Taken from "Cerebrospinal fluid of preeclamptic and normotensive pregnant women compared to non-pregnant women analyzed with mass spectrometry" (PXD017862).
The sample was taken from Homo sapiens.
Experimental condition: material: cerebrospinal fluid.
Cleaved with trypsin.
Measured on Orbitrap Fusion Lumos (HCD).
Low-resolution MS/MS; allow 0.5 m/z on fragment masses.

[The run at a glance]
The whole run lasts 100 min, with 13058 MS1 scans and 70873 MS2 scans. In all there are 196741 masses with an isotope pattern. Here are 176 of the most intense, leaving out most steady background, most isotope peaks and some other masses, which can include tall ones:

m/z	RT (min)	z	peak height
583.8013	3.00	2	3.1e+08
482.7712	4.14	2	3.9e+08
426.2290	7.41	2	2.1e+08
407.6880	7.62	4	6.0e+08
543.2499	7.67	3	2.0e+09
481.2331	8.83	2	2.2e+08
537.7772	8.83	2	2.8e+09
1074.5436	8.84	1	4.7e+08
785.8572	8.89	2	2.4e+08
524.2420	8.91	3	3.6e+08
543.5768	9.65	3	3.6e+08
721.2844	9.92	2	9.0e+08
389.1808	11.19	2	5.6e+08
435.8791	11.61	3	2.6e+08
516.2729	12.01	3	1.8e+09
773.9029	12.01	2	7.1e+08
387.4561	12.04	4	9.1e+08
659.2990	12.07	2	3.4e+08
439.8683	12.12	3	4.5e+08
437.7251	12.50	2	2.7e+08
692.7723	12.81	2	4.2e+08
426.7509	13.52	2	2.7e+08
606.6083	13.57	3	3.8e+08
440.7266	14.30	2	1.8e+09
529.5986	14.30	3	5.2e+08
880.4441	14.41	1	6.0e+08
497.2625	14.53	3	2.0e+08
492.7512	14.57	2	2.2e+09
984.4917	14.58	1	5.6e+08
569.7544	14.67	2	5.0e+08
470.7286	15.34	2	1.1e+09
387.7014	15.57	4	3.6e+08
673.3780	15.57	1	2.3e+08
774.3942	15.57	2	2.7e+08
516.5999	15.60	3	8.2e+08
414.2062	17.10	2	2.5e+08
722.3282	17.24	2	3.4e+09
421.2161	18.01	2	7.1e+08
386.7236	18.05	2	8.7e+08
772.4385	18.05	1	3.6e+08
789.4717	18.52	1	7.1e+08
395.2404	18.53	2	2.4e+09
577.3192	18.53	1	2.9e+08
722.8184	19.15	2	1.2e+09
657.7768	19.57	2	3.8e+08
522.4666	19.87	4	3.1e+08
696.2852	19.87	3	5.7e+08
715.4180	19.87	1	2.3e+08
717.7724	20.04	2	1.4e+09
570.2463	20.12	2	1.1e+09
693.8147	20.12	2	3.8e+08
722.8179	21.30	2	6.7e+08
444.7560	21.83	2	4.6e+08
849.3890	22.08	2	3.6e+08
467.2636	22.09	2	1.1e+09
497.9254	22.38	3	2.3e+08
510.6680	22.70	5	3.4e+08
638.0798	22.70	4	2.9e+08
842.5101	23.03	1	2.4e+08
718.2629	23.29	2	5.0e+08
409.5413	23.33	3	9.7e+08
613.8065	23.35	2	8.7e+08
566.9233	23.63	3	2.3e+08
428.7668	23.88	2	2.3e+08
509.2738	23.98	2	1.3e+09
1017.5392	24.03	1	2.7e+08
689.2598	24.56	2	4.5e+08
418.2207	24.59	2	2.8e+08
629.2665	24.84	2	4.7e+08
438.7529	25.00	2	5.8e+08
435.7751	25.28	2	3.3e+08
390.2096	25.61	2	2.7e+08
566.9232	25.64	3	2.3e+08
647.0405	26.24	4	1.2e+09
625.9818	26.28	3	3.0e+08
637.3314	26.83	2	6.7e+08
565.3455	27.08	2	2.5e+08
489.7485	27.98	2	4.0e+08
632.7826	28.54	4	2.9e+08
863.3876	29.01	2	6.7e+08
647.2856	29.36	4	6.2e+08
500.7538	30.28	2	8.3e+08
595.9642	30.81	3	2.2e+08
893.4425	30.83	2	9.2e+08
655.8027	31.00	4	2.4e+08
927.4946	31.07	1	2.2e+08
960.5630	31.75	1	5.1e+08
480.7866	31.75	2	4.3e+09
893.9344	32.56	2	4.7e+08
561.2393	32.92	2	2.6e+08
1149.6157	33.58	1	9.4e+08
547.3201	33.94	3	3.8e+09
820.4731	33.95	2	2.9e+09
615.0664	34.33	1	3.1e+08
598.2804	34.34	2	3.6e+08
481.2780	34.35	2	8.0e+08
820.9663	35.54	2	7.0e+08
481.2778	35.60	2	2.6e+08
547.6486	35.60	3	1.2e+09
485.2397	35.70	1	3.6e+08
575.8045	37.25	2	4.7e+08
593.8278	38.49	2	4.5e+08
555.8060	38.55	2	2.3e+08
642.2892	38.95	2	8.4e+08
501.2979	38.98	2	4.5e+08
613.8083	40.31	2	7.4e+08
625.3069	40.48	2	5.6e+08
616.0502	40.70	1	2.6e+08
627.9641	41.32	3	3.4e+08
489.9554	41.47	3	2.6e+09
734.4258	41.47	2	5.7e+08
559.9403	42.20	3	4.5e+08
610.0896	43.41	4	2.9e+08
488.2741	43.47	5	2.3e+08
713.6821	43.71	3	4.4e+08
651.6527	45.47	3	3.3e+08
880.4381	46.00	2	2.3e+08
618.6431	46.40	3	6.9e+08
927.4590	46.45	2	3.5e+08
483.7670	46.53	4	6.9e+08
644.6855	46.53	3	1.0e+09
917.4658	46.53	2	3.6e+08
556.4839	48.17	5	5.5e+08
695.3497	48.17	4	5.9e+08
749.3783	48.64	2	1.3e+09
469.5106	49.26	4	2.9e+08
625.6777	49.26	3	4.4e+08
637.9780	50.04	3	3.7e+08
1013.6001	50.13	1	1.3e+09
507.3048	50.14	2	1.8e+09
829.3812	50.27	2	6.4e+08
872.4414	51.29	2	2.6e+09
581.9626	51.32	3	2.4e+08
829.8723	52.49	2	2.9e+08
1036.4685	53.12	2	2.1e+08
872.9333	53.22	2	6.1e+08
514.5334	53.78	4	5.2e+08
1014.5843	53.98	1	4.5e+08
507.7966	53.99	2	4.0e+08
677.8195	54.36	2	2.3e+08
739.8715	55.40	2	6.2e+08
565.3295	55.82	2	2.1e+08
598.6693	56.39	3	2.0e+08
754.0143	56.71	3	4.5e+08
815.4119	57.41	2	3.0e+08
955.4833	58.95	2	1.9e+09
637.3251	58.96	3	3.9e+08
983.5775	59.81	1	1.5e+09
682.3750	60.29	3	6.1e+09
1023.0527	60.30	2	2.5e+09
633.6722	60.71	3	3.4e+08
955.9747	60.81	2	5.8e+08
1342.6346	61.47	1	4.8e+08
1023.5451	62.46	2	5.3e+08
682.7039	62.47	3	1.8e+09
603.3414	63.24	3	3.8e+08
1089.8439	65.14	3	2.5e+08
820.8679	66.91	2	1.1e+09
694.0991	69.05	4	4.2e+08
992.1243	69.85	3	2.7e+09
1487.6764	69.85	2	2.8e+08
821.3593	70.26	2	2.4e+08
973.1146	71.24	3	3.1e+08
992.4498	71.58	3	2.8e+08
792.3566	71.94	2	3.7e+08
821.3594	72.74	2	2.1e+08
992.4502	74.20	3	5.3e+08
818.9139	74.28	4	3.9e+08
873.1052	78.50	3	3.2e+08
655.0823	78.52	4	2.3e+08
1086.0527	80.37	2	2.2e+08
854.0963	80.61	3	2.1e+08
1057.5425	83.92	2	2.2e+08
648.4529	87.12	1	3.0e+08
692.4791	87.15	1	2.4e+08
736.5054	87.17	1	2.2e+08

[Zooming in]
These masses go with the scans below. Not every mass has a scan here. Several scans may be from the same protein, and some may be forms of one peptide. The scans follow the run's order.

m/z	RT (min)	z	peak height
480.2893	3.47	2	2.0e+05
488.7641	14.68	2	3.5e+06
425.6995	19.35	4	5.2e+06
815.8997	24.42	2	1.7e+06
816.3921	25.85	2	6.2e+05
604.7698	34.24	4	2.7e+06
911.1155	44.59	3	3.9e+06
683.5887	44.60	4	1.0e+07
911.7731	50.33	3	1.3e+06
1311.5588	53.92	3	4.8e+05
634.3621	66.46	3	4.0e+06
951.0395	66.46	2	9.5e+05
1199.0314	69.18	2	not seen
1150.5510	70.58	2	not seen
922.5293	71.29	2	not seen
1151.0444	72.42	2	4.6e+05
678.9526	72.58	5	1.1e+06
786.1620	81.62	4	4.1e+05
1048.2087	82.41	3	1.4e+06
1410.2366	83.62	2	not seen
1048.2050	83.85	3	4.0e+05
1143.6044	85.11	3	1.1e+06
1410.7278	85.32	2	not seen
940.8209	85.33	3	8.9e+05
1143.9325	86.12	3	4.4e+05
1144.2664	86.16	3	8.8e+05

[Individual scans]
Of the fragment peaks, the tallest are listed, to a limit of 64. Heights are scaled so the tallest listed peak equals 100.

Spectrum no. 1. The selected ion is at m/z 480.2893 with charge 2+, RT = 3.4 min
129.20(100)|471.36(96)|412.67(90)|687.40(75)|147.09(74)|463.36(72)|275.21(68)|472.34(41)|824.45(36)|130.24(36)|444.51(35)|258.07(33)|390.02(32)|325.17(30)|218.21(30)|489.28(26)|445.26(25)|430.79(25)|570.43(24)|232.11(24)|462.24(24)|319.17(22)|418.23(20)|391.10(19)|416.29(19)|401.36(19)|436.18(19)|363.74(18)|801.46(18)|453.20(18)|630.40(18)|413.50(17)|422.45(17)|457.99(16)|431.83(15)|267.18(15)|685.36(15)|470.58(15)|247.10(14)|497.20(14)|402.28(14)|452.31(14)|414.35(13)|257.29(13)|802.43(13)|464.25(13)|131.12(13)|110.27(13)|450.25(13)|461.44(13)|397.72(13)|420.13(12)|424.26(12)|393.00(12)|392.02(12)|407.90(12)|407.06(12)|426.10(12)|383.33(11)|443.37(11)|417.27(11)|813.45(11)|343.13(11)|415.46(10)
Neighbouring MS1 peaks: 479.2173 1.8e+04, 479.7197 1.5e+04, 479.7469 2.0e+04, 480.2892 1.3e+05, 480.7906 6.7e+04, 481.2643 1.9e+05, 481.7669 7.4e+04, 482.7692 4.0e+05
Putative peptide: ASCKVPVKK (0.99)
Source protein: Beta-2-glycoprotein 1 (APOH, P02749)
Identified fragments: 129.20 (y1-H2O) | 147.09 (y1) | 275.21 (y2) | 401.36 (y7²⁺) | 489.28 (b5) | 570.43 (y5) | 685.36 (b7) | 801.46 (y7) | 813.45 (b8)

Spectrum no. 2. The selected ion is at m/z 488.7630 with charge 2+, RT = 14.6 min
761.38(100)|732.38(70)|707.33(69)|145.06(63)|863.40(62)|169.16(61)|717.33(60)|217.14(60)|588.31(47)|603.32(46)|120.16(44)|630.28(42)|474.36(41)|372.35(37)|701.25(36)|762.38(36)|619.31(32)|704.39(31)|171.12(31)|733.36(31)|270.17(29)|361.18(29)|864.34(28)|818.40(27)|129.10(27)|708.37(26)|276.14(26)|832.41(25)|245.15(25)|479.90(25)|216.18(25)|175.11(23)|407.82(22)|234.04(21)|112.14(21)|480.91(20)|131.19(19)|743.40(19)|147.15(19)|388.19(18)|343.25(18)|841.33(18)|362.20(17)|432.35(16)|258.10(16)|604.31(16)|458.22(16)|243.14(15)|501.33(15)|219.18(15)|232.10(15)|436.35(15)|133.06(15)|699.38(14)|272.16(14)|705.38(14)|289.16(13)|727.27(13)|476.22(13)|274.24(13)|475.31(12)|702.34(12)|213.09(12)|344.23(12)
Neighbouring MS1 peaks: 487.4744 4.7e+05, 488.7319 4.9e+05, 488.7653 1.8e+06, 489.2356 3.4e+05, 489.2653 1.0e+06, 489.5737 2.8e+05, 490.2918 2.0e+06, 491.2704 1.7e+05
Putative peptide: LRC[Carbamidomethyl]ASIQ[Deamidated]K (0.90)
Source protein: Albumin (ALB, P02769, Bos taurus), a common contaminant
Identified fragments: 129.10 (y1-H2O) | 147.15 (y1) | 258.10 (y2-H2O) | 270.17 (b2) | 274.24 (y5²⁺) | 276.14 (y2) | 432.35 (y7²⁺) | 458.22 (y4-H2O) | 476.22 (y4) | 479.90 (p-H2O²⁺) | 501.33 (b4) | 588.31 (b5) | 701.25 (b6) | 702.34 (b6 isotope) | 707.33 (y6) | 708.37 (y6 isotope) | 863.40 (y7) | 864.34 (y7 isotope)

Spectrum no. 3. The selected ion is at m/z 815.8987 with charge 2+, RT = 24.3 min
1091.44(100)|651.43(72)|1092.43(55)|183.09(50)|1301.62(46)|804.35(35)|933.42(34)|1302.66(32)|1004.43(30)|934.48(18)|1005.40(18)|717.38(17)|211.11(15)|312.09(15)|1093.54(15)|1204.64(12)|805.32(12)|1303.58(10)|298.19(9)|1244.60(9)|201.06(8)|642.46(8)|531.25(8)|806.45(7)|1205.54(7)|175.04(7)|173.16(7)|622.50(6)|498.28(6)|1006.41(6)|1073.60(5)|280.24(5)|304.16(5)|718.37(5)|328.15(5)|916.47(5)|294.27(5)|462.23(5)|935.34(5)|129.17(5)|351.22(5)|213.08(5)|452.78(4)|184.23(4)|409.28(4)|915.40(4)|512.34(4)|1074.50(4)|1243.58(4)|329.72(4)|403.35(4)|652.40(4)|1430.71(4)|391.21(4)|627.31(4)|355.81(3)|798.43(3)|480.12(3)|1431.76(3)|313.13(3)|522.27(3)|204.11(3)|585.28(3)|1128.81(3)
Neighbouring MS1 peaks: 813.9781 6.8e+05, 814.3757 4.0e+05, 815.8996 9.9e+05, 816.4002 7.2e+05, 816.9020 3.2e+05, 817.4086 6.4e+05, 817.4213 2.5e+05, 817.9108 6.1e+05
Putative peptide: VTEPISAESGEQVER (0.99)
Source protein: Apolipoprotein L1 (APOL1, O14791)
Identified fragments: 173.16 (a2) | 175.04 (y1) | 183.09 (b2-H2O) | 201.06 (b2) | 304.16 (y2) | 312.09 (b3-H2O) | 403.35 (y3) | 409.28 (b4-H2O) | 512.34 (a5) | 522.27 (b5-H2O) | 531.25 (y4) | 627.31 (b6) | 642.46 (y12-H2O²⁺) | 651.43 (y12²⁺) | 717.38 (y6) | 718.37 (y6 isotope) | 804.35 (y7) | 805.32 (y7 isotope) | 915.40 (y8-H2O) | 916.47 (y8-NH3) | 933.42 (y8) | 934.48 (y8 isotope) | 1004.43 (y9) | 1005.40 (y9 isotope) | 1073.60 (y10-H2O) | 1091.44 (y10) | 1092.43 (y10 isotope) | 1204.64 (y11) | 1205.54 (y11 isotope) | 1301.62 (y12) | 1302.66 (y12 isotope) | 1430.71 (y13) | 1431.76 (y13 isotope)

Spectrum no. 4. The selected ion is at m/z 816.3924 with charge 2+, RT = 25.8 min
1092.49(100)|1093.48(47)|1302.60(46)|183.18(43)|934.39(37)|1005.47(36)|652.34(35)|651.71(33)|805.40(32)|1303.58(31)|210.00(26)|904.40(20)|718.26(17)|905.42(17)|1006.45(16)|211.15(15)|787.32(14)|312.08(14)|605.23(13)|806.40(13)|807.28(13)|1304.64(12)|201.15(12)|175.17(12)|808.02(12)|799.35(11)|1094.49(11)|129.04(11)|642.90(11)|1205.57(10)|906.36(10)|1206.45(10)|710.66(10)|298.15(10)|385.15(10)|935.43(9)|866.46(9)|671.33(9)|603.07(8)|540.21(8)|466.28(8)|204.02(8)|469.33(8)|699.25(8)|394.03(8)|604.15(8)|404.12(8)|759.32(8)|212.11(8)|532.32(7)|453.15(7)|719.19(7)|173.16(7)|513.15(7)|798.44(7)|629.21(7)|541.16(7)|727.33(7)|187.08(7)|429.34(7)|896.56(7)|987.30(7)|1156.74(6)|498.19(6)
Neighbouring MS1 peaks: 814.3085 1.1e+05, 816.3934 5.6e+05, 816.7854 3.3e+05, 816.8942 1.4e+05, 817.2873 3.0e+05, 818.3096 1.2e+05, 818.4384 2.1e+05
Relative to scan 3, the neutral mass is about 0.99 Da heavier. The peaks in common include that scan's b2, y1 and y12²⁺.
Putative peptide: VTEPISAESGEQ[Deamidated]VER (0.80)
Source protein: Apolipoprotein L1 (APOL1, O14791), if the peptide is right
Identified fragments: 173.16 (a2) | 175.17 (y1) | 183.18 (b2-H2O) | 201.15 (b2) | 312.08 (b3-H2O) | 385.15 (y3-H2O) | 532.32 (y4) | 540.21 (b5) | 642.90 (y12-H2O²⁺) | 651.71 (y12²⁺) | 718.26 (y6) | 719.19 (y6 isotope) | 787.32 (y7-H2O) | 805.40 (y7) | 806.40 (y7 isotope) | 896.56 (b9-H2O) | 934.39 (y8) | 935.43 (y8 isotope) | 987.30 (y9-H2O) | 1005.47 (y9) | 1006.45 (y9 isotope) | 1092.49 (y10) | 1093.48 (y10 isotope) | 1205.57 (y11) | 1206.45 (y11 isotope) | 1302.60 (y12) | 1303.58 (y12 isotope)

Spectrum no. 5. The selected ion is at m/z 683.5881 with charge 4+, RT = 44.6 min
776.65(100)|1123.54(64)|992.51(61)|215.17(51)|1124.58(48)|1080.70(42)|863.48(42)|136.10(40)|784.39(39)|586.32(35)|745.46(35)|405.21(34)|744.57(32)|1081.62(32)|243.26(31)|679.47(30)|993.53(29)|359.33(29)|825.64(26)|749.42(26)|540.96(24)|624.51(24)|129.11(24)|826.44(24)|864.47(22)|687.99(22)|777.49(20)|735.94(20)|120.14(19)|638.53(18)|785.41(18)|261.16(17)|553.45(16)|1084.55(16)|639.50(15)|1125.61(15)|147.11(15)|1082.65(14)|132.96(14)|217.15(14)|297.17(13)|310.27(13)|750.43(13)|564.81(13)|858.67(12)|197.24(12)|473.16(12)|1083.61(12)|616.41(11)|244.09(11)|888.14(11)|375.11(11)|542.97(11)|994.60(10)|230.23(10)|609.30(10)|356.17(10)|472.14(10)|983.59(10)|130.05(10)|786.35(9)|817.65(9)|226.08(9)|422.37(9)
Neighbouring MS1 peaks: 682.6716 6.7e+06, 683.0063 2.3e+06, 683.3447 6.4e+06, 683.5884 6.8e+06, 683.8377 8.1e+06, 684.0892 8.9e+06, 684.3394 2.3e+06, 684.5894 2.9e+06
Putative peptide: C[Carbamidomethyl]PFPSRPDNGFVNYPAKPTLYYK (0.99)
Source protein: Beta-2-glycoprotein 1 (APOH, P02749)
Identified fragments: 120.14 (immonium F) | 129.11 (y1-H2O) | 136.10 (immonium Y) | 147.11 (y1) | 230.23 (a2) | 310.27 (y2) | 405.21 (b3) | 473.16 (y3) | 540.96 (y9²⁺) | 564.81 (b10²⁺) | 586.32 (y4) | 638.53 (b11²⁺) | 687.99 (b12²⁺) | 735.94 (b13-H2O²⁺) | 776.65 (y20³⁺) | 784.39 (y6) | 785.41 (y6 isotope) | 817.65 (b14-H2O²⁺) | 888.14 (y15²⁺) | 983.59 (y8) | 1080.70 (y9) | 1081.62 (y9 isotope)

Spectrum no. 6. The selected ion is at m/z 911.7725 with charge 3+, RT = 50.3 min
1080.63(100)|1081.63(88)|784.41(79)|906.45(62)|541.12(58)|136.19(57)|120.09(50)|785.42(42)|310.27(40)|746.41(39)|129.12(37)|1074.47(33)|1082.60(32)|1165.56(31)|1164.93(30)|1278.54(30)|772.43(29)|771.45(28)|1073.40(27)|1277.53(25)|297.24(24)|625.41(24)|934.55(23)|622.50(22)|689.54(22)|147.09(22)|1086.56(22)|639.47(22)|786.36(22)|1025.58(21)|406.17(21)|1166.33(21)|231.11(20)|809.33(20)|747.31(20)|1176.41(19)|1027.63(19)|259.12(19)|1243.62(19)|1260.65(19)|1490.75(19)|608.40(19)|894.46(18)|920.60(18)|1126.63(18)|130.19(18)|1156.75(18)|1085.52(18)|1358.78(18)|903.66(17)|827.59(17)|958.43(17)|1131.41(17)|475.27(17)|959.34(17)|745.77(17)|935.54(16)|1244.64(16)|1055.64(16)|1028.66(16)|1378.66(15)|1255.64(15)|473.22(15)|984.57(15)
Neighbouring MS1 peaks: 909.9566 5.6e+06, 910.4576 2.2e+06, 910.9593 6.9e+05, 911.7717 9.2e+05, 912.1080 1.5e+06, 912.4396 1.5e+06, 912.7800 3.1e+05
Putative peptide: unknown

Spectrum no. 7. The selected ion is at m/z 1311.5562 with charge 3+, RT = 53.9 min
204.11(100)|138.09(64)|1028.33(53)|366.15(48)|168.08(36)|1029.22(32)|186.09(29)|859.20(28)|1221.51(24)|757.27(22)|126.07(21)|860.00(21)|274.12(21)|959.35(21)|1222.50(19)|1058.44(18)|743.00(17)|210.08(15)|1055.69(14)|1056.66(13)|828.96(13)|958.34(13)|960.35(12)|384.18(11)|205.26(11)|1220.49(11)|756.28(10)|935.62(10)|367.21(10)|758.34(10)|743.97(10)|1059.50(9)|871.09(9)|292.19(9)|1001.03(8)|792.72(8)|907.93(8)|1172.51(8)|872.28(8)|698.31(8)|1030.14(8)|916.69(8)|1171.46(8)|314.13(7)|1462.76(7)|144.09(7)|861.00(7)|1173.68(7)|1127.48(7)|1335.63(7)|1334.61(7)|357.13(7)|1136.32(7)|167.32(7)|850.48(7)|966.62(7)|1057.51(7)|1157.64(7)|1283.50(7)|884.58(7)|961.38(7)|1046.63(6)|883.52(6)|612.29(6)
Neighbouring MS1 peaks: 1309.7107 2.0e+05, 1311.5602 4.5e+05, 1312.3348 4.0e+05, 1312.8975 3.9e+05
Putative peptide: SMQPGSDQNHFC[Carbamidomethyl]QPTDVAVDPGTGAIYVSDGYC[Carbamidomethyl]N[Deamidated]SR with an M+1 precursor (0.70) / SMQPGSDQNHFC[Carbamidomethyl]Q[Deamidated]PTDVAVDPGTGAIYVSDGYC[Carbamidomethyl]N[Deamidated]SR (0.05) / SMQ[Deamidated]PGSDQNHFC[Carbamidomethyl]QPTDVAVDPGTGAIYVSDGYC[Carbamidomethyl]N[Deamidated]SR (0.05)
Source protein: Peptidyl-glycine alpha-amidating monooxygenase (PAM, P19021), if the peptide is right
Identified fragments, assuming the first: 757.27 (y6) | 758.34 (y6 isotope) | 959.35 (y8) | 960.35 (y8 isotope) | 966.62 (y18²⁺) | 1001.03 (b18²⁺) | 1058.44 (y9) | 1059.50 (y9 isotope) | 1221.51 (y10) | 1222.50 (y10 isotope) | 1334.61 (y11) | 1335.63 (y11 isotope) | 1462.76 (y13)

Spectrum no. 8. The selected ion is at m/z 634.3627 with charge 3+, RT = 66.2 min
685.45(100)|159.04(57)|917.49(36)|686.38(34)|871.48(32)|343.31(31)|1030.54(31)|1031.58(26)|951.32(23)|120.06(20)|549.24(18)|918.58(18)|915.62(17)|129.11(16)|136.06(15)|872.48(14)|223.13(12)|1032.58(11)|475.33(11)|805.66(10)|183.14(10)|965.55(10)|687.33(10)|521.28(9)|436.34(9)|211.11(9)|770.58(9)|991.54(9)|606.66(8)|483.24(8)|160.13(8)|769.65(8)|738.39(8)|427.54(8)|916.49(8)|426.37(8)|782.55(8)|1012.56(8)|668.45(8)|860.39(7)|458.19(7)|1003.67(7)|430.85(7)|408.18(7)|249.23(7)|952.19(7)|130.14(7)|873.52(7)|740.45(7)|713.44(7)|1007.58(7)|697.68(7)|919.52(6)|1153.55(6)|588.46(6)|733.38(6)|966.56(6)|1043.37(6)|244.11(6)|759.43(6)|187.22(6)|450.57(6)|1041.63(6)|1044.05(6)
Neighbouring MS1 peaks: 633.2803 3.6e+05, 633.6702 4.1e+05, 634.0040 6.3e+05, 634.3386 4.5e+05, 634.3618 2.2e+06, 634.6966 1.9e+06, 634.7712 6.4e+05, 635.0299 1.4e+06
Putative peptide: KFIC[Carbamidomethyl]PLTGLWPINTLK (0.99)
Source protein: Beta-2-glycoprotein 1 (APOH, P02749)
Identified fragments: 120.06 (immonium F) | 129.11 (y1-H2O) | 159.04 (immonium W) | 343.31 (y6²⁺) | 430.85 (b7²⁺) | 436.34 (y7²⁺) | 458.19 (y4-NH3) | 475.33 (y4) | 521.28 (y9²⁺ or a4) | 549.24 (b4) | 588.46 (y5) | 685.45 (y6) | 686.38 (y6 isotope) | 759.43 (b6) | 860.39 (b7) | 871.48 (y7) | 872.48 (y7 isotope) | 917.49 (b8) | 918.58 (b8 isotope) | 1012.56 (b9-H2O) | 1030.54 (b9) | 1031.58 (b9 isotope) | 1041.63 (y9)

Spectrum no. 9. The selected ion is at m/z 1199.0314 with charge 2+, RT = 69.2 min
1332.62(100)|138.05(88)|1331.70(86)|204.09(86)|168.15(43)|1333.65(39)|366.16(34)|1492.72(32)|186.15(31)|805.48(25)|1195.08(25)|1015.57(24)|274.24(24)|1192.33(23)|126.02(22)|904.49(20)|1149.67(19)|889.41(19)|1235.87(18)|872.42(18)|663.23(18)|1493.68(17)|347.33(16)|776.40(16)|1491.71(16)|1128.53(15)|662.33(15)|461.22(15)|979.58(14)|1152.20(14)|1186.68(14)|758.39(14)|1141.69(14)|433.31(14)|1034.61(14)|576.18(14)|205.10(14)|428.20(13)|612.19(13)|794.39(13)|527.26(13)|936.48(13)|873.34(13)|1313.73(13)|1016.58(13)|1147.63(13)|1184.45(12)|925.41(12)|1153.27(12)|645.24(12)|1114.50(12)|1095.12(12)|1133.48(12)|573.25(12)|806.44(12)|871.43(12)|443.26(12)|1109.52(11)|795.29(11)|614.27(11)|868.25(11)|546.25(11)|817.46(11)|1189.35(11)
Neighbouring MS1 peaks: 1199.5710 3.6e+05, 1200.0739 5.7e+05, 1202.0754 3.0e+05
Putative peptide: MAGTVRC[Carbamidomethyl]QSQ[Deamidated]RC[Carbamidomethyl]SPLSC[Carbamidomethyl]GPDK with an M+1 precursor (0.50) / MAGTVRC[Carbamidomethyl]Q[Deamidated]SQRC[Carbamidomethyl]SPLSC[Carbamidomethyl]GPDK with an M+1 precursor (0.10)
Source protein: Kielin/chordin-like protein (KCP, Q6ZWJ8), if the peptide is right
Identified fragments, assuming the first: 576.18 (y5) | 663.23 (y6) | 758.39 (b7-H2O or y7-H2O) | 776.40 (y7 or b7) | 904.49 (b8) | 1492.72 (y13) | 1493.68 (y13 isotope)

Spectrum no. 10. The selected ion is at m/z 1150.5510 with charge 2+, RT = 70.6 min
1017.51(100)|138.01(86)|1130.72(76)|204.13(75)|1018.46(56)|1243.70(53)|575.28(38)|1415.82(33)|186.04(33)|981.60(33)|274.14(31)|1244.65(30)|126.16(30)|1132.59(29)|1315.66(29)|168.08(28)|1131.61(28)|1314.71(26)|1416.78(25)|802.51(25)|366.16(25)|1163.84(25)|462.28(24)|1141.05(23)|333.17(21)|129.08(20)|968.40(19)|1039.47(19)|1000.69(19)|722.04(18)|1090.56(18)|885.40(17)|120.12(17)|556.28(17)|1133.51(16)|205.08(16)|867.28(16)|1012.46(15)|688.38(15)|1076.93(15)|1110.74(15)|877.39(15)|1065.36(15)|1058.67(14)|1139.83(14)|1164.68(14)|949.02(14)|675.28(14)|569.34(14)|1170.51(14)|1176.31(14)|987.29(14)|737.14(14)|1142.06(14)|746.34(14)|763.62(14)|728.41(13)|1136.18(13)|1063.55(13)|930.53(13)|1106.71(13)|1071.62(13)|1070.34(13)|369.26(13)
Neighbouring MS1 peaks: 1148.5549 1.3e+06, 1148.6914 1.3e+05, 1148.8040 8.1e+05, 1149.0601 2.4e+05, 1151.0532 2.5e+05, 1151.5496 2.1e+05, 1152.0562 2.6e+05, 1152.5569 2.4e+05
Putative peptide: AGFSEDDYTALISQNILEGEK (0.99)
Source protein: Cadherin-4 (CDH4, P55283)
Identified fragments: 120.12 (immonium F) | 129.08 (b2) | 333.17 (y3) | 462.28 (y4) | 575.28 (y5) | 688.38 (y6) | 802.51 (y7) | 867.28 (b8-H2O) | 885.40 (b8) | 930.53 (y8) | 968.40 (b9-H2O) | 1017.51 (y9) | 1018.46 (y9 isotope) | 1039.47 (b10-H2O) | 1130.72 (y10) | 1131.61 (y10 isotope) | 1170.51 (b11) | 1243.70 (y11) | 1244.65 (y11 isotope) | 1314.71 (y12) | 1415.82 (y13) | 1416.78 (y13 isotope)

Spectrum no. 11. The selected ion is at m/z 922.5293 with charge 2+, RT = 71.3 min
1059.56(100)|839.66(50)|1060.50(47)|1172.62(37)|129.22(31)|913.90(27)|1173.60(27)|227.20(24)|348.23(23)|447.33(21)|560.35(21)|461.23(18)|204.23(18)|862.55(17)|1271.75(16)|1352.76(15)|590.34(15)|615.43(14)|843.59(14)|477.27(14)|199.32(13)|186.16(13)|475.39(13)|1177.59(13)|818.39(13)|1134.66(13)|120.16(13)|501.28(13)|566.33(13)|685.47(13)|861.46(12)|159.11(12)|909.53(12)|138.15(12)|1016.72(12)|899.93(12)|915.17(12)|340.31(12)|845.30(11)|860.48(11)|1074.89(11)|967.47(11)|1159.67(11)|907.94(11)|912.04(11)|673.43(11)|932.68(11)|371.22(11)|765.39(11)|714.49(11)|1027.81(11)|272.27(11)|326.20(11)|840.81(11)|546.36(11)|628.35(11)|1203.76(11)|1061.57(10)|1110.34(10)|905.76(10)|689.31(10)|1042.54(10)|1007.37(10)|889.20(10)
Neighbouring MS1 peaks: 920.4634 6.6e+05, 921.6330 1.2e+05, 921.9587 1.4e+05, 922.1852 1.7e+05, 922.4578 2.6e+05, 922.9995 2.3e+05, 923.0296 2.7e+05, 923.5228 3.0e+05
Putative peptide: KFICPLTGLWPINTLK (0.50)
Source protein: Beta-2-glycoprotein 1 (APOH, P02749), if the peptide is right
Identified fragments: 120.16 (immonium F) | 129.22 (y1-H2O) | 159.11 (immonium W) | 371.22 (b3-H2O) | 475.39 (y4) | 628.35 (y11²⁺) | 685.47 (y6 or b6-NH3) | 860.48 (b8) | 967.47 (y8-NH3) | 1159.67 (b10) | 1352.76 (y12)

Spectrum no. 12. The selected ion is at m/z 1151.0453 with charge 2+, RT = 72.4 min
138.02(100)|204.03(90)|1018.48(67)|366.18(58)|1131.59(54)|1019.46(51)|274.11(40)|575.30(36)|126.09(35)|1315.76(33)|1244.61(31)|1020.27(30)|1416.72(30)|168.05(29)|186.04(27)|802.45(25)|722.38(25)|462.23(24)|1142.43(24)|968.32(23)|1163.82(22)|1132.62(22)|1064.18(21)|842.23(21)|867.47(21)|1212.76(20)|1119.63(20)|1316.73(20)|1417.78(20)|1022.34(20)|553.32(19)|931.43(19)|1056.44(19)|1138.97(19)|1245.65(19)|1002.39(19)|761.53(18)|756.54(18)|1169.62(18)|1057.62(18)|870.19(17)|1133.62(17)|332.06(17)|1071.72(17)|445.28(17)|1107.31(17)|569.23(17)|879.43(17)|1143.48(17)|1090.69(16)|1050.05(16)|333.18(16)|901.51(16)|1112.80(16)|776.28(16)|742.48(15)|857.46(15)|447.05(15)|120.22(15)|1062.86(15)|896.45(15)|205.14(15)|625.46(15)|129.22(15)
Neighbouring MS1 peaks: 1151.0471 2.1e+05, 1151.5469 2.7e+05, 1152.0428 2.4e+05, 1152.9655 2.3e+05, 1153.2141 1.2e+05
Against scan 10, the neutral mass is about 0.99 Da heavier. Shared peaks include that scan's y3, y4, y5 and y7.
Putative peptide: AGFSEDDYTALISQ[Deamidated]NILEGEK (0.95)
Source protein: Cadherin-4 (CDH4, P55283)
Identified fragments: 120.22 (immonium F) | 333.18 (y3) | 445.28 (y4-NH3) | 462.23 (y4) | 575.30 (y5) | 722.38 (b7) | 802.45 (y7) | 931.43 (y8) | 968.32 (b9-H2O) | 1018.48 (y9) | 1019.46 (y9 isotope) | 1131.59 (y10) | 1132.62 (y10 isotope) | 1244.61 (y11) | 1245.65 (y11 isotope) | 1315.76 (y12) | 1316.73 (y12 isotope) | 1416.72 (y13) | 1417.78 (y13 isotope)

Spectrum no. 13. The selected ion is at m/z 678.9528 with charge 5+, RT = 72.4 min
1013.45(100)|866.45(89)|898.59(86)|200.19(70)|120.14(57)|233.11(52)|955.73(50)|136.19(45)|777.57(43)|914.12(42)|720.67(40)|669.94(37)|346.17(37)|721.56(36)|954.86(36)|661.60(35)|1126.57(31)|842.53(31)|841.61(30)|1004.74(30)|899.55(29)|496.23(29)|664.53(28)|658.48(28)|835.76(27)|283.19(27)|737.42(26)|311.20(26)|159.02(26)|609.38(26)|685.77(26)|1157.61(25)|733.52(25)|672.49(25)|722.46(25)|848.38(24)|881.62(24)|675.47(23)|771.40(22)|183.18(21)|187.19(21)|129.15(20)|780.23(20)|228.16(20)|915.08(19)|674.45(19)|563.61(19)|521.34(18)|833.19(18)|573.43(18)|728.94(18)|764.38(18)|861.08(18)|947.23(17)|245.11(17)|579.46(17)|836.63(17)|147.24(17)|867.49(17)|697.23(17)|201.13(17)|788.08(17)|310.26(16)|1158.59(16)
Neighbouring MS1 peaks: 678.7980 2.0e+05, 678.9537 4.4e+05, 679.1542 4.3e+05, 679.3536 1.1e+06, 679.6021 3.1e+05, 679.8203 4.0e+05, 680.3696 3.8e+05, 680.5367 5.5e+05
Putative peptide: NLFYLPHGLSIDKDGNYWVTDVALHQVFK with an M+1 precursor (0.75) / NLFYLPHGLSIDKDGN[Deamidated]YWVTDVALHQVFK (0.05)
A deamidated peptide is hard to tell from a heavier isotope of the unmodified one.
Source protein: Peptidyl-glycine alpha-amidating monooxygenase (PAM, P19021), if the peptide is right
Identified fragments, assuming the first: 120.14 (immonium F) | 129.15 (y1-H2O) | 136.19 (immonium Y) | 147.24 (y1) | 159.02 (immonium W) | 200.19 (a2) | 228.16 (b2) | 521.34 (y4) | 579.46 (y10²⁺) | 658.48 (y5) | 675.47 (p-H2O⁵⁺) | 685.77 (b12²⁺) | 771.40 (y6) | 842.53 (y7) | 881.62 (y23³⁺) | 914.12 (y24³⁺) | 1157.61 (y10) | 1158.59 (y10 isotope)

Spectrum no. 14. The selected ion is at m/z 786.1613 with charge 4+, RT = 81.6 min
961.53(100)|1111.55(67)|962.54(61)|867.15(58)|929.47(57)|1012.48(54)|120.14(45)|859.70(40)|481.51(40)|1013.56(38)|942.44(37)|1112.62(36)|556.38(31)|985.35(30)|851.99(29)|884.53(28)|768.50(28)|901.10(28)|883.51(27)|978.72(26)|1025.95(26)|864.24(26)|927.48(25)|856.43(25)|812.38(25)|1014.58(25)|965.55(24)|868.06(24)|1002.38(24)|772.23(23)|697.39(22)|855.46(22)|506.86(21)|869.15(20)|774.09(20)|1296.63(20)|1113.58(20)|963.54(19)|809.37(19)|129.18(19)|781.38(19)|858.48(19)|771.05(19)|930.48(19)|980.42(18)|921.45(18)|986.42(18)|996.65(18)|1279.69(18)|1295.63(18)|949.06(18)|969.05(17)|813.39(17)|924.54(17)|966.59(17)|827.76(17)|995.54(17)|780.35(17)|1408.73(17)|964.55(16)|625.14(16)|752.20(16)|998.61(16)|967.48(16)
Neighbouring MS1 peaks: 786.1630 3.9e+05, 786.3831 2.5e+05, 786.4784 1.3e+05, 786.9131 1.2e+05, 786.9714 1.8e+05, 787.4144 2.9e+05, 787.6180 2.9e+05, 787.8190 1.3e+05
Putative peptide: SVHPYEVAEVIALPVEQGNFPYLQWVR with an M+1 precursor (0.90)
Source protein: Protein CutA (CUTA, O60888)
Identified fragments: 120.14 (immonium F) | 481.51 (y7²⁺) | 506.86 (b9²⁺) | 556.38 (b10²⁺) | 781.38 (p-H2O⁴⁺) | 809.37 (y13-H2O²⁺) | 812.38 (b7) | 855.46 (a8) | 867.15 (y14²⁺) | 883.51 (b8) | 961.53 (y7) | 962.54 (y7 isotope) | 1012.48 (b9) | 1013.56 (b9 isotope) | 1111.55 (b10) | 1112.62 (b10 isotope) | 1279.69 (y10) | 1295.63 (b12) | 1408.73 (b13)

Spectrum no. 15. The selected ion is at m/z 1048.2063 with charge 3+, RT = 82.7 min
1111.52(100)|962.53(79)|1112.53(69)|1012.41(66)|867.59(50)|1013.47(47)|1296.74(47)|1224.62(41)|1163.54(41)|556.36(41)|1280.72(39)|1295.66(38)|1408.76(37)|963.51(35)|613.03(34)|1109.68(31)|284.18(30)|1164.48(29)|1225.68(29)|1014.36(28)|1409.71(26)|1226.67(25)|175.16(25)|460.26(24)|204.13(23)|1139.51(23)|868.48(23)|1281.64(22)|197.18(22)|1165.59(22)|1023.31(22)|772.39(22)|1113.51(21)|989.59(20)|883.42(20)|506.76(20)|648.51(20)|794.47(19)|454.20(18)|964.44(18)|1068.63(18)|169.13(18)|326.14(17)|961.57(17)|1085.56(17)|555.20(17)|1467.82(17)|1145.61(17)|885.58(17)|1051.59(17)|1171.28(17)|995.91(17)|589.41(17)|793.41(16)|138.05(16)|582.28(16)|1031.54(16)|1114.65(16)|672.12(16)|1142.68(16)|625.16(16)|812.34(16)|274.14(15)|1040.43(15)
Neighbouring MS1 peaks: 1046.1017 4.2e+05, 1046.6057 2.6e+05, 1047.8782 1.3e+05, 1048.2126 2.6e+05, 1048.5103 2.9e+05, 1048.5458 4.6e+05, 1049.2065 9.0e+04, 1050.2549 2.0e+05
Putative peptide: SVHPYEVAEVIALPVEQGNFPYLQ[Deamidated]WVR with an M+1 precursor (0.75) / SVHPYEVAEVIALPVEQ[Deamidated]GNFPYLQ[Deamidated]WVR (0.15)
Source protein: Protein CutA (CUTA, O60888)
Identified fragments, assuming the first: 169.13 (b2-H2O) | 175.16 (y1) | 274.14 (y2) | 460.26 (y3) | 506.76 (b9²⁺) | 556.36 (b10²⁺) | 589.41 (y4) | 613.03 (b11²⁺) | 648.51 (b12²⁺) | 812.34 (b7) | 867.59 (y14²⁺ or b16²⁺) | 883.42 (b8) | 962.53 (y7) | 963.51 (y7 isotope) | 1012.41 (b9) | 1013.47 (b9 isotope) | 1109.68 (y8) | 1111.52 (b10) | 1112.53 (b10 isotope) | 1139.51 (b21²⁺) | 1224.62 (b11) | 1225.68 (b11 isotope) | 1280.72 (y10) | 1281.64 (y10 isotope) | 1295.66 (b12) | 1408.76 (y11 or b13)

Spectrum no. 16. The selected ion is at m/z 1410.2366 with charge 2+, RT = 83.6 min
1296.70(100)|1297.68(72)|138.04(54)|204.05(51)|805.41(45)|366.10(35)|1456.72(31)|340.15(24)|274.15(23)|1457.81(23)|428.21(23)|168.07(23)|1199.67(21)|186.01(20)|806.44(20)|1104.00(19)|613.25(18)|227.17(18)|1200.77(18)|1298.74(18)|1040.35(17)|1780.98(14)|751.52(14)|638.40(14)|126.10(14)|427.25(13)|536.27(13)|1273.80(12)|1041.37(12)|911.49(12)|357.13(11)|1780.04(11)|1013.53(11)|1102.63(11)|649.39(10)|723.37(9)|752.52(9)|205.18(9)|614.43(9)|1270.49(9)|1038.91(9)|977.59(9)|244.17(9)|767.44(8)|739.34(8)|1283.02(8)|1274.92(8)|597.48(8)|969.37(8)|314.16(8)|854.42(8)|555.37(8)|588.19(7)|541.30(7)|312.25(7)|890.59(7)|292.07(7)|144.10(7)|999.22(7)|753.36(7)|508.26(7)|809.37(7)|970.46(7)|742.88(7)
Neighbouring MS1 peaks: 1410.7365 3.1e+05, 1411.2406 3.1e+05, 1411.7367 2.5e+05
Putative peptide: WSPELPVC[Carbamidomethyl]APIIC[Carbamidomethyl]PPPSIPTFATLR (0.90)
Source protein: Beta-2-glycoprotein 1 (APOH, P02749)
Identified fragments: 274.15 (b2) | 613.25 (b5) | 614.43 (b5 isotope) | 805.41 (y7) | 806.44 (y7 isotope) | 809.37 (b7) | 890.59 (y16²⁺) | 969.37 (b8) | 1040.35 (b9) | 1041.37 (b9 isotope) | 1102.63 (y10) | 1104.00 (y20²⁺) | 1199.67 (y11) | 1200.77 (y11 isotope) | 1273.80 (y23²⁺) | 1296.70 (y12) | 1297.68 (y12 isotope) | 1456.72 (y13) | 1457.81 (y13 isotope) | 1780.04 (y16) | 1780.98 (y16 isotope)

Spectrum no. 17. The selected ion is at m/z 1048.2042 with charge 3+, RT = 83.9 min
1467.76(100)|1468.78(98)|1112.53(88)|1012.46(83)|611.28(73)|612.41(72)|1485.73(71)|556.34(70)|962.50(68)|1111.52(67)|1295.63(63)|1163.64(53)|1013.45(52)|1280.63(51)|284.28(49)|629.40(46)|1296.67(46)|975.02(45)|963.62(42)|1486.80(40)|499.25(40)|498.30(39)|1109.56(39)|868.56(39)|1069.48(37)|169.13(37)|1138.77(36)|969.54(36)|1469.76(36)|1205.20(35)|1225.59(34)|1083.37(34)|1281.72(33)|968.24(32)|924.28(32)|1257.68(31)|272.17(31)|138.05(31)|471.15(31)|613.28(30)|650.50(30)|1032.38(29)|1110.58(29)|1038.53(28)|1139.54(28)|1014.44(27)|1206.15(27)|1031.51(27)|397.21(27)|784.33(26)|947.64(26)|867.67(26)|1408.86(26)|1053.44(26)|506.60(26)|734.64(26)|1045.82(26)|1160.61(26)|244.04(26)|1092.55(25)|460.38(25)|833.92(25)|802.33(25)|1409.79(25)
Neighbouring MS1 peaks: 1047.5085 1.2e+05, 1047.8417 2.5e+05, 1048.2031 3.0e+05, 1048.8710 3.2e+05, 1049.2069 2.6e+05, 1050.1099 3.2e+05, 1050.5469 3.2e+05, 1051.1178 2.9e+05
Putative peptide: SVHPYEVAEVIALPVEQ[Deamidated]GNFPYLQ[Deamidated]WVR (0.40) / SVHPYEVAEVIALPVEQGN[Deamidated]FPYLQ[Deamidated]WVR (0.15)
Positional isomers that this scan does not fully resolve.
Source protein: Protein CutA (CUTA, O60888), if the peptide is right
Identified fragments, assuming the first: 169.13 (b2-H2O) | 460.38 (y3) | 506.60 (b9²⁺) | 556.34 (b10²⁺) | 784.33 (a7) | 867.67 (b16²⁺) | 924.28 (y15²⁺) | 962.50 (y7) | 963.62 (y7 isotope) | 1012.46 (b9) | 1013.45 (b9 isotope) | 1092.55 (y8-NH3) | 1109.56 (y8) | 1110.58 (y8 isotope) | 1111.52 (b10) | 1280.63 (y10) | 1281.72 (y10 isotope) | 1295.63 (b12) | 1296.67 (b12 isotope) | 1408.86 (b13)

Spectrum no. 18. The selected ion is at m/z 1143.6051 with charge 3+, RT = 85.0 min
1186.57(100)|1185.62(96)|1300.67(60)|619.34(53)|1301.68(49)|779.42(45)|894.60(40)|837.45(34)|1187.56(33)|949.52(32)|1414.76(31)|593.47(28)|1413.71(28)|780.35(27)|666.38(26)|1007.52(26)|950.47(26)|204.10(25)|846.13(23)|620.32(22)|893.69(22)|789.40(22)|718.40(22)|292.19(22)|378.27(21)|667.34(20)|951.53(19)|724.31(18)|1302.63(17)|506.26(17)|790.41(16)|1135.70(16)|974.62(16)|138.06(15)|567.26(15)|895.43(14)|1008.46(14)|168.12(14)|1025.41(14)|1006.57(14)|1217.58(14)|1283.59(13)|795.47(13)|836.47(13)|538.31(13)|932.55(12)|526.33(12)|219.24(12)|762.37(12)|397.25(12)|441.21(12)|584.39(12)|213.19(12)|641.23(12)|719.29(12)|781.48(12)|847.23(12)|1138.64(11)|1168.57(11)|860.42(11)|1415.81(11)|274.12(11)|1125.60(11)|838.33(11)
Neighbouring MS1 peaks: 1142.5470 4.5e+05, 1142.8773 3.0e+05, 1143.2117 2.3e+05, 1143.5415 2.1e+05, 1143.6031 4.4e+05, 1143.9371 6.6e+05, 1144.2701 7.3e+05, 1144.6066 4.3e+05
Putative peptide: FVYQQIGLGPIEEDTILVIDPNNAAVLQSSGK (0.99)
Source protein: Peptidyl-glycine alpha-amidating monooxygenase (PAM, P19021)
Identified fragments: 204.10 (y2) | 219.24 (a2) | 274.12 (y3-NH3) | 378.27 (y4) | 506.26 (y5) | 538.31 (b4) | 593.47 (y12²⁺) | 619.34 (y6) | 620.32 (y6 isotope) | 666.38 (b5) | 718.40 (y7) | 719.29 (y7 isotope) | 762.37 (b6-NH3) | 779.42 (b6) | 780.35 (b6 isotope) | 789.40 (y8) | 836.47 (b7) | 860.42 (y9) | 893.69 (b16-H2O²⁺) | 932.55 (b8-NH3) | 949.52 (b8) | 974.62 (y10) | 1006.57 (b9) | 1168.57 (y12-NH3) | 1185.62 (y12) | 1283.59 (y13-NH3) | 1300.67 (y13) | 1301.68 (y13 isotope) | 1413.71 (y14) | 1414.76 (y14 isotope)

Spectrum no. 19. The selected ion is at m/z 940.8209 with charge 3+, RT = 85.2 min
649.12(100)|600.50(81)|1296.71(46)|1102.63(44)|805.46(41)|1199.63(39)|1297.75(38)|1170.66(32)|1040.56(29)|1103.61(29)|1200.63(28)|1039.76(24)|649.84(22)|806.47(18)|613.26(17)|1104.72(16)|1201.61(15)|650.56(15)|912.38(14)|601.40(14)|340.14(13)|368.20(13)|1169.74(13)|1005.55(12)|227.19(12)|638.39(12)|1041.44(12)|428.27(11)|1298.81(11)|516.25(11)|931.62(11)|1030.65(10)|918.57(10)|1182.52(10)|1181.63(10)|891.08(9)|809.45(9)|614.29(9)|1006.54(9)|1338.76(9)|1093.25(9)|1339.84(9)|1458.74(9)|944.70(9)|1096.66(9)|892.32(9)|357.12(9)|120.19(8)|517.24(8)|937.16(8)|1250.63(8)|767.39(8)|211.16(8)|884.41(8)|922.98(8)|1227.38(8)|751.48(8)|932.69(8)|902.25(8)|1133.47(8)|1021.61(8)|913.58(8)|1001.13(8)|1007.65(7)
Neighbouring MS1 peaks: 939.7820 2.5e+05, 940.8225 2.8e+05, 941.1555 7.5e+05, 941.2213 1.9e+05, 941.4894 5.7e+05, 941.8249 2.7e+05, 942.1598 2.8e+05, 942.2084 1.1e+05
Putative peptide: unidentified

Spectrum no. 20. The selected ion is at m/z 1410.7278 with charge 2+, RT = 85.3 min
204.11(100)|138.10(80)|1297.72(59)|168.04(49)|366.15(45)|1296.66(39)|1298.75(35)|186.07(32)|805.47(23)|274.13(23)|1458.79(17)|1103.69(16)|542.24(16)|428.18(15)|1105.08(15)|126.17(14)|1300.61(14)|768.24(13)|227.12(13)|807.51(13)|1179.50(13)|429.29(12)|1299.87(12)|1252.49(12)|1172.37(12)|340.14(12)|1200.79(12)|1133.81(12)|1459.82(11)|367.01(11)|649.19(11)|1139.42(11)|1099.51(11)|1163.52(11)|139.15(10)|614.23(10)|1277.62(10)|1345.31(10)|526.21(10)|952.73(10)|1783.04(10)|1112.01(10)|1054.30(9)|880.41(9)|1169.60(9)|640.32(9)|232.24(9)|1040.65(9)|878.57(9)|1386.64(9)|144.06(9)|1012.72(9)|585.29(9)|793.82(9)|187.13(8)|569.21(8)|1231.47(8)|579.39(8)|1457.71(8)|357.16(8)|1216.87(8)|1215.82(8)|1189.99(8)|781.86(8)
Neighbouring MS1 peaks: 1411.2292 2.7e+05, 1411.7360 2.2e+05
Putative peptide: none found

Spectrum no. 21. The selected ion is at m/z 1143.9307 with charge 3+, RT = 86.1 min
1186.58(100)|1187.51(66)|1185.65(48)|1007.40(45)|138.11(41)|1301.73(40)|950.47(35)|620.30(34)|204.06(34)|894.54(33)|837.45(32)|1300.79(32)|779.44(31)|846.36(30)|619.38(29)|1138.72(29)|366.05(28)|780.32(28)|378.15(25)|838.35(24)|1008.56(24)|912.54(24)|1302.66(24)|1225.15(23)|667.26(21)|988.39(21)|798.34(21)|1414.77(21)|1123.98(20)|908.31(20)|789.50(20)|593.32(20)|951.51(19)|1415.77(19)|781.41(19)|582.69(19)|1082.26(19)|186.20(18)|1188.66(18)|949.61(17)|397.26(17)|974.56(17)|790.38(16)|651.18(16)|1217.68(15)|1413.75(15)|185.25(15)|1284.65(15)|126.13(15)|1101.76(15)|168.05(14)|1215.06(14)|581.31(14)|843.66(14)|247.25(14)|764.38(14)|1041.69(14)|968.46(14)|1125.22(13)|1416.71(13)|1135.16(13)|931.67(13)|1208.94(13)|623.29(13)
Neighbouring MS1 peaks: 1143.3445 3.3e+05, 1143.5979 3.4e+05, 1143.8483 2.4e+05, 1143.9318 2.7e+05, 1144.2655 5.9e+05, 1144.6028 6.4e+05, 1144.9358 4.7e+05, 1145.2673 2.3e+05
Putative peptide: FVYQQ[Deamidated]IGLGPIEEDTILVIDPNNAAVLQSSGK (0.45) / FVYQ[Deamidated]QIGLGPIEEDTILVIDPNNAAVLQSSGK (0.40)
Positional isomers that this scan does not fully resolve.
Source protein: Peptidyl-glycine alpha-amidating monooxygenase (PAM, P19021)
Identified fragments, assuming the first: 204.06 (y2) | 247.25 (b2) | 378.15 (y4) | 593.32 (y12²⁺) | 619.38 (y6) | 667.26 (b5) | 789.50 (y8) | 837.45 (b7) | 846.36 (b15²⁺) | 950.47 (b8) | 951.51 (b8 isotope) | 974.56 (y10) | 1007.40 (b9) | 1008.56 (b9 isotope) | 1185.65 (y12) | 1217.68 (b11) | 1300.79 (y13) | 1413.75 (y14)

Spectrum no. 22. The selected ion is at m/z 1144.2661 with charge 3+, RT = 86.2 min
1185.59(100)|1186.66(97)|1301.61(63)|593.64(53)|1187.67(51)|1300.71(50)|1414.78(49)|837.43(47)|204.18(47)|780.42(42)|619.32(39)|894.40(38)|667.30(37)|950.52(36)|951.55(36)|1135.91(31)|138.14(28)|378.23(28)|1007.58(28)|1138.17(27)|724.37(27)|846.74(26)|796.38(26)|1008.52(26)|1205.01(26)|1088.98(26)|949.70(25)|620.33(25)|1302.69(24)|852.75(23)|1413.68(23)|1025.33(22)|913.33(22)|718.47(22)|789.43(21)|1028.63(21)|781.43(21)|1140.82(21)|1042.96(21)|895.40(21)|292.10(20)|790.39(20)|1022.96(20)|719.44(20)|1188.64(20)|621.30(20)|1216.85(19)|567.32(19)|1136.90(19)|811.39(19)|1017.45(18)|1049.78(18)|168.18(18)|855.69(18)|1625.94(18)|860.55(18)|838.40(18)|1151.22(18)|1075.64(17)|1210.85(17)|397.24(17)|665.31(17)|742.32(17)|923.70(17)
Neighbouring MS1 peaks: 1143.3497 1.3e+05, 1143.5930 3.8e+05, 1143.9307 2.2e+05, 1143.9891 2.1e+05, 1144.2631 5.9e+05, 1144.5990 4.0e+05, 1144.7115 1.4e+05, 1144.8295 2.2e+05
Putative peptide: FVYQ[Deamidated]QIGLGPIEEDTILVIDPNNAAVLQSSGK with an M+1 precursor (0.80)
Source protein: Peptidyl-glycine alpha-amidating monooxygenase (PAM, P19021), if the peptide is right
Identified fragments: 204.18 (y2) | 378.23 (y4) | 593.64 (y12²⁺) | 619.32 (y6) | 667.30 (b5) | 718.47 (y7) | 780.42 (b6) | 781.43 (b6 isotope) | 789.43 (y8) | 837.43 (b7) | 838.40 (b7 isotope) | 860.55 (y9) | 950.52 (b8) | 1007.58 (b9) | 1042.96 (y20²⁺) | 1138.17 (p-H2O³⁺) | 1185.59 (y12) | 1300.71 (y13) | 1413.68 (y14) | 1625.94 (y16)

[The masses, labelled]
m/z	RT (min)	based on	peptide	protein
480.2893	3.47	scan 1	ASCKVPVKK	APOH
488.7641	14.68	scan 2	LRC[Carbamidomethyl]ASIQ[Deamidated]K	ALB of Bos taurus, a contaminant
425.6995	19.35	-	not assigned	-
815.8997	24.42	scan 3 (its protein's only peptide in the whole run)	VTEPISAESGEQVER	APOL1 (rests on one peptide)
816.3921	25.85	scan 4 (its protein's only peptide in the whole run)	VTEPISAESGEQ[Deamidated]VER (uncertain)	APOL1, if the peptide is right (rests on one peptide)
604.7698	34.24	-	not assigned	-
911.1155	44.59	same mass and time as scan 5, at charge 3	C[Carbamidomethyl]PFPSRPDNGFVNYPAKPTLYYK	APOH
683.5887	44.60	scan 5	C[Carbamidomethyl]PFPSRPDNGFVNYPAKPTLYYK	APOH
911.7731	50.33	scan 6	not assigned	-
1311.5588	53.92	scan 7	SMQPGSDQNHFC[Carbamidomethyl]QPTDVAVDPGTGAIYVSDGYC[Carbamidomethyl]N[Deamidated]SR with an M+1 precursor (uncertain)	PAM, if the peptide is right
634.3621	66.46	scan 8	KFIC[Carbamidomethyl]PLTGLWPINTLK	APOH
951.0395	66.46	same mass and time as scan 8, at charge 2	KFIC[Carbamidomethyl]PLTGLWPINTLK	APOH
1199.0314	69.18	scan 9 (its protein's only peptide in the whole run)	MAGTVRC[Carbamidomethyl]QSQ[Deamidated]RC[Carbamidomethyl]SPLSC[Carbamidomethyl]GPDK with an M+1 precursor (uncertain)	KCP, if the peptide is right (rests on one peptide)
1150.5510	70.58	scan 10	AGFSEDDYTALISQNILEGEK	CDH4
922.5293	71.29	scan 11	KFICPLTGLWPINTLK (uncertain)	APOH, if the peptide is right
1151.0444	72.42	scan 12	AGFSEDDYTALISQ[Deamidated]NILEGEK	CDH4
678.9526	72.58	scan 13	NLFYLPHGLSIDKDGNYWVTDVALHQVFK with an M+1 precursor (uncertain)	PAM, if the peptide is right
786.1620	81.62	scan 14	SVHPYEVAEVIALPVEQGNFPYLQWVR with an M+1 precursor	CUTA
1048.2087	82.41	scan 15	SVHPYEVAEVIALPVEQGNFPYLQ[Deamidated]WVR with an M+1 precursor (modification uncertain)	CUTA
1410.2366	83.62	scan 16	WSPELPVC[Carbamidomethyl]APIIC[Carbamidomethyl]PPPSIPTFATLR	APOH
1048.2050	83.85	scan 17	SVHPYEVAEVIALPVEQ[Deamidated]GNFPYLQ[Deamidated]WVR (only a guess)	CUTA, if the peptide is right
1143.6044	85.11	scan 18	FVYQQIGLGPIEEDTILVIDPNNAAVLQSSGK	PAM
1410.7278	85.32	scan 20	not assigned	-
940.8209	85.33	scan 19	not assigned	-
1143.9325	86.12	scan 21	FVYQQ[Deamidated]IGLGPIEEDTILVIDPNNAAVLQSSGK (site uncertain)	PAM
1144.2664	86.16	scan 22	FVYQ[Deamidated]QIGLGPIEEDTILVIDPNNAAVLQSSGK with an M+1 precursor (uncertain)	PAM, if the peptide is right

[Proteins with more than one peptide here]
- Scans 1, 5, 8 and 16: 4 peptides of Beta-2-glycoprotein 1 (APOH, P02749). These scans cover residues 63-78, 130-154, 205-227 and 262-270 of its 345 residues. Scan 11 may belong here too.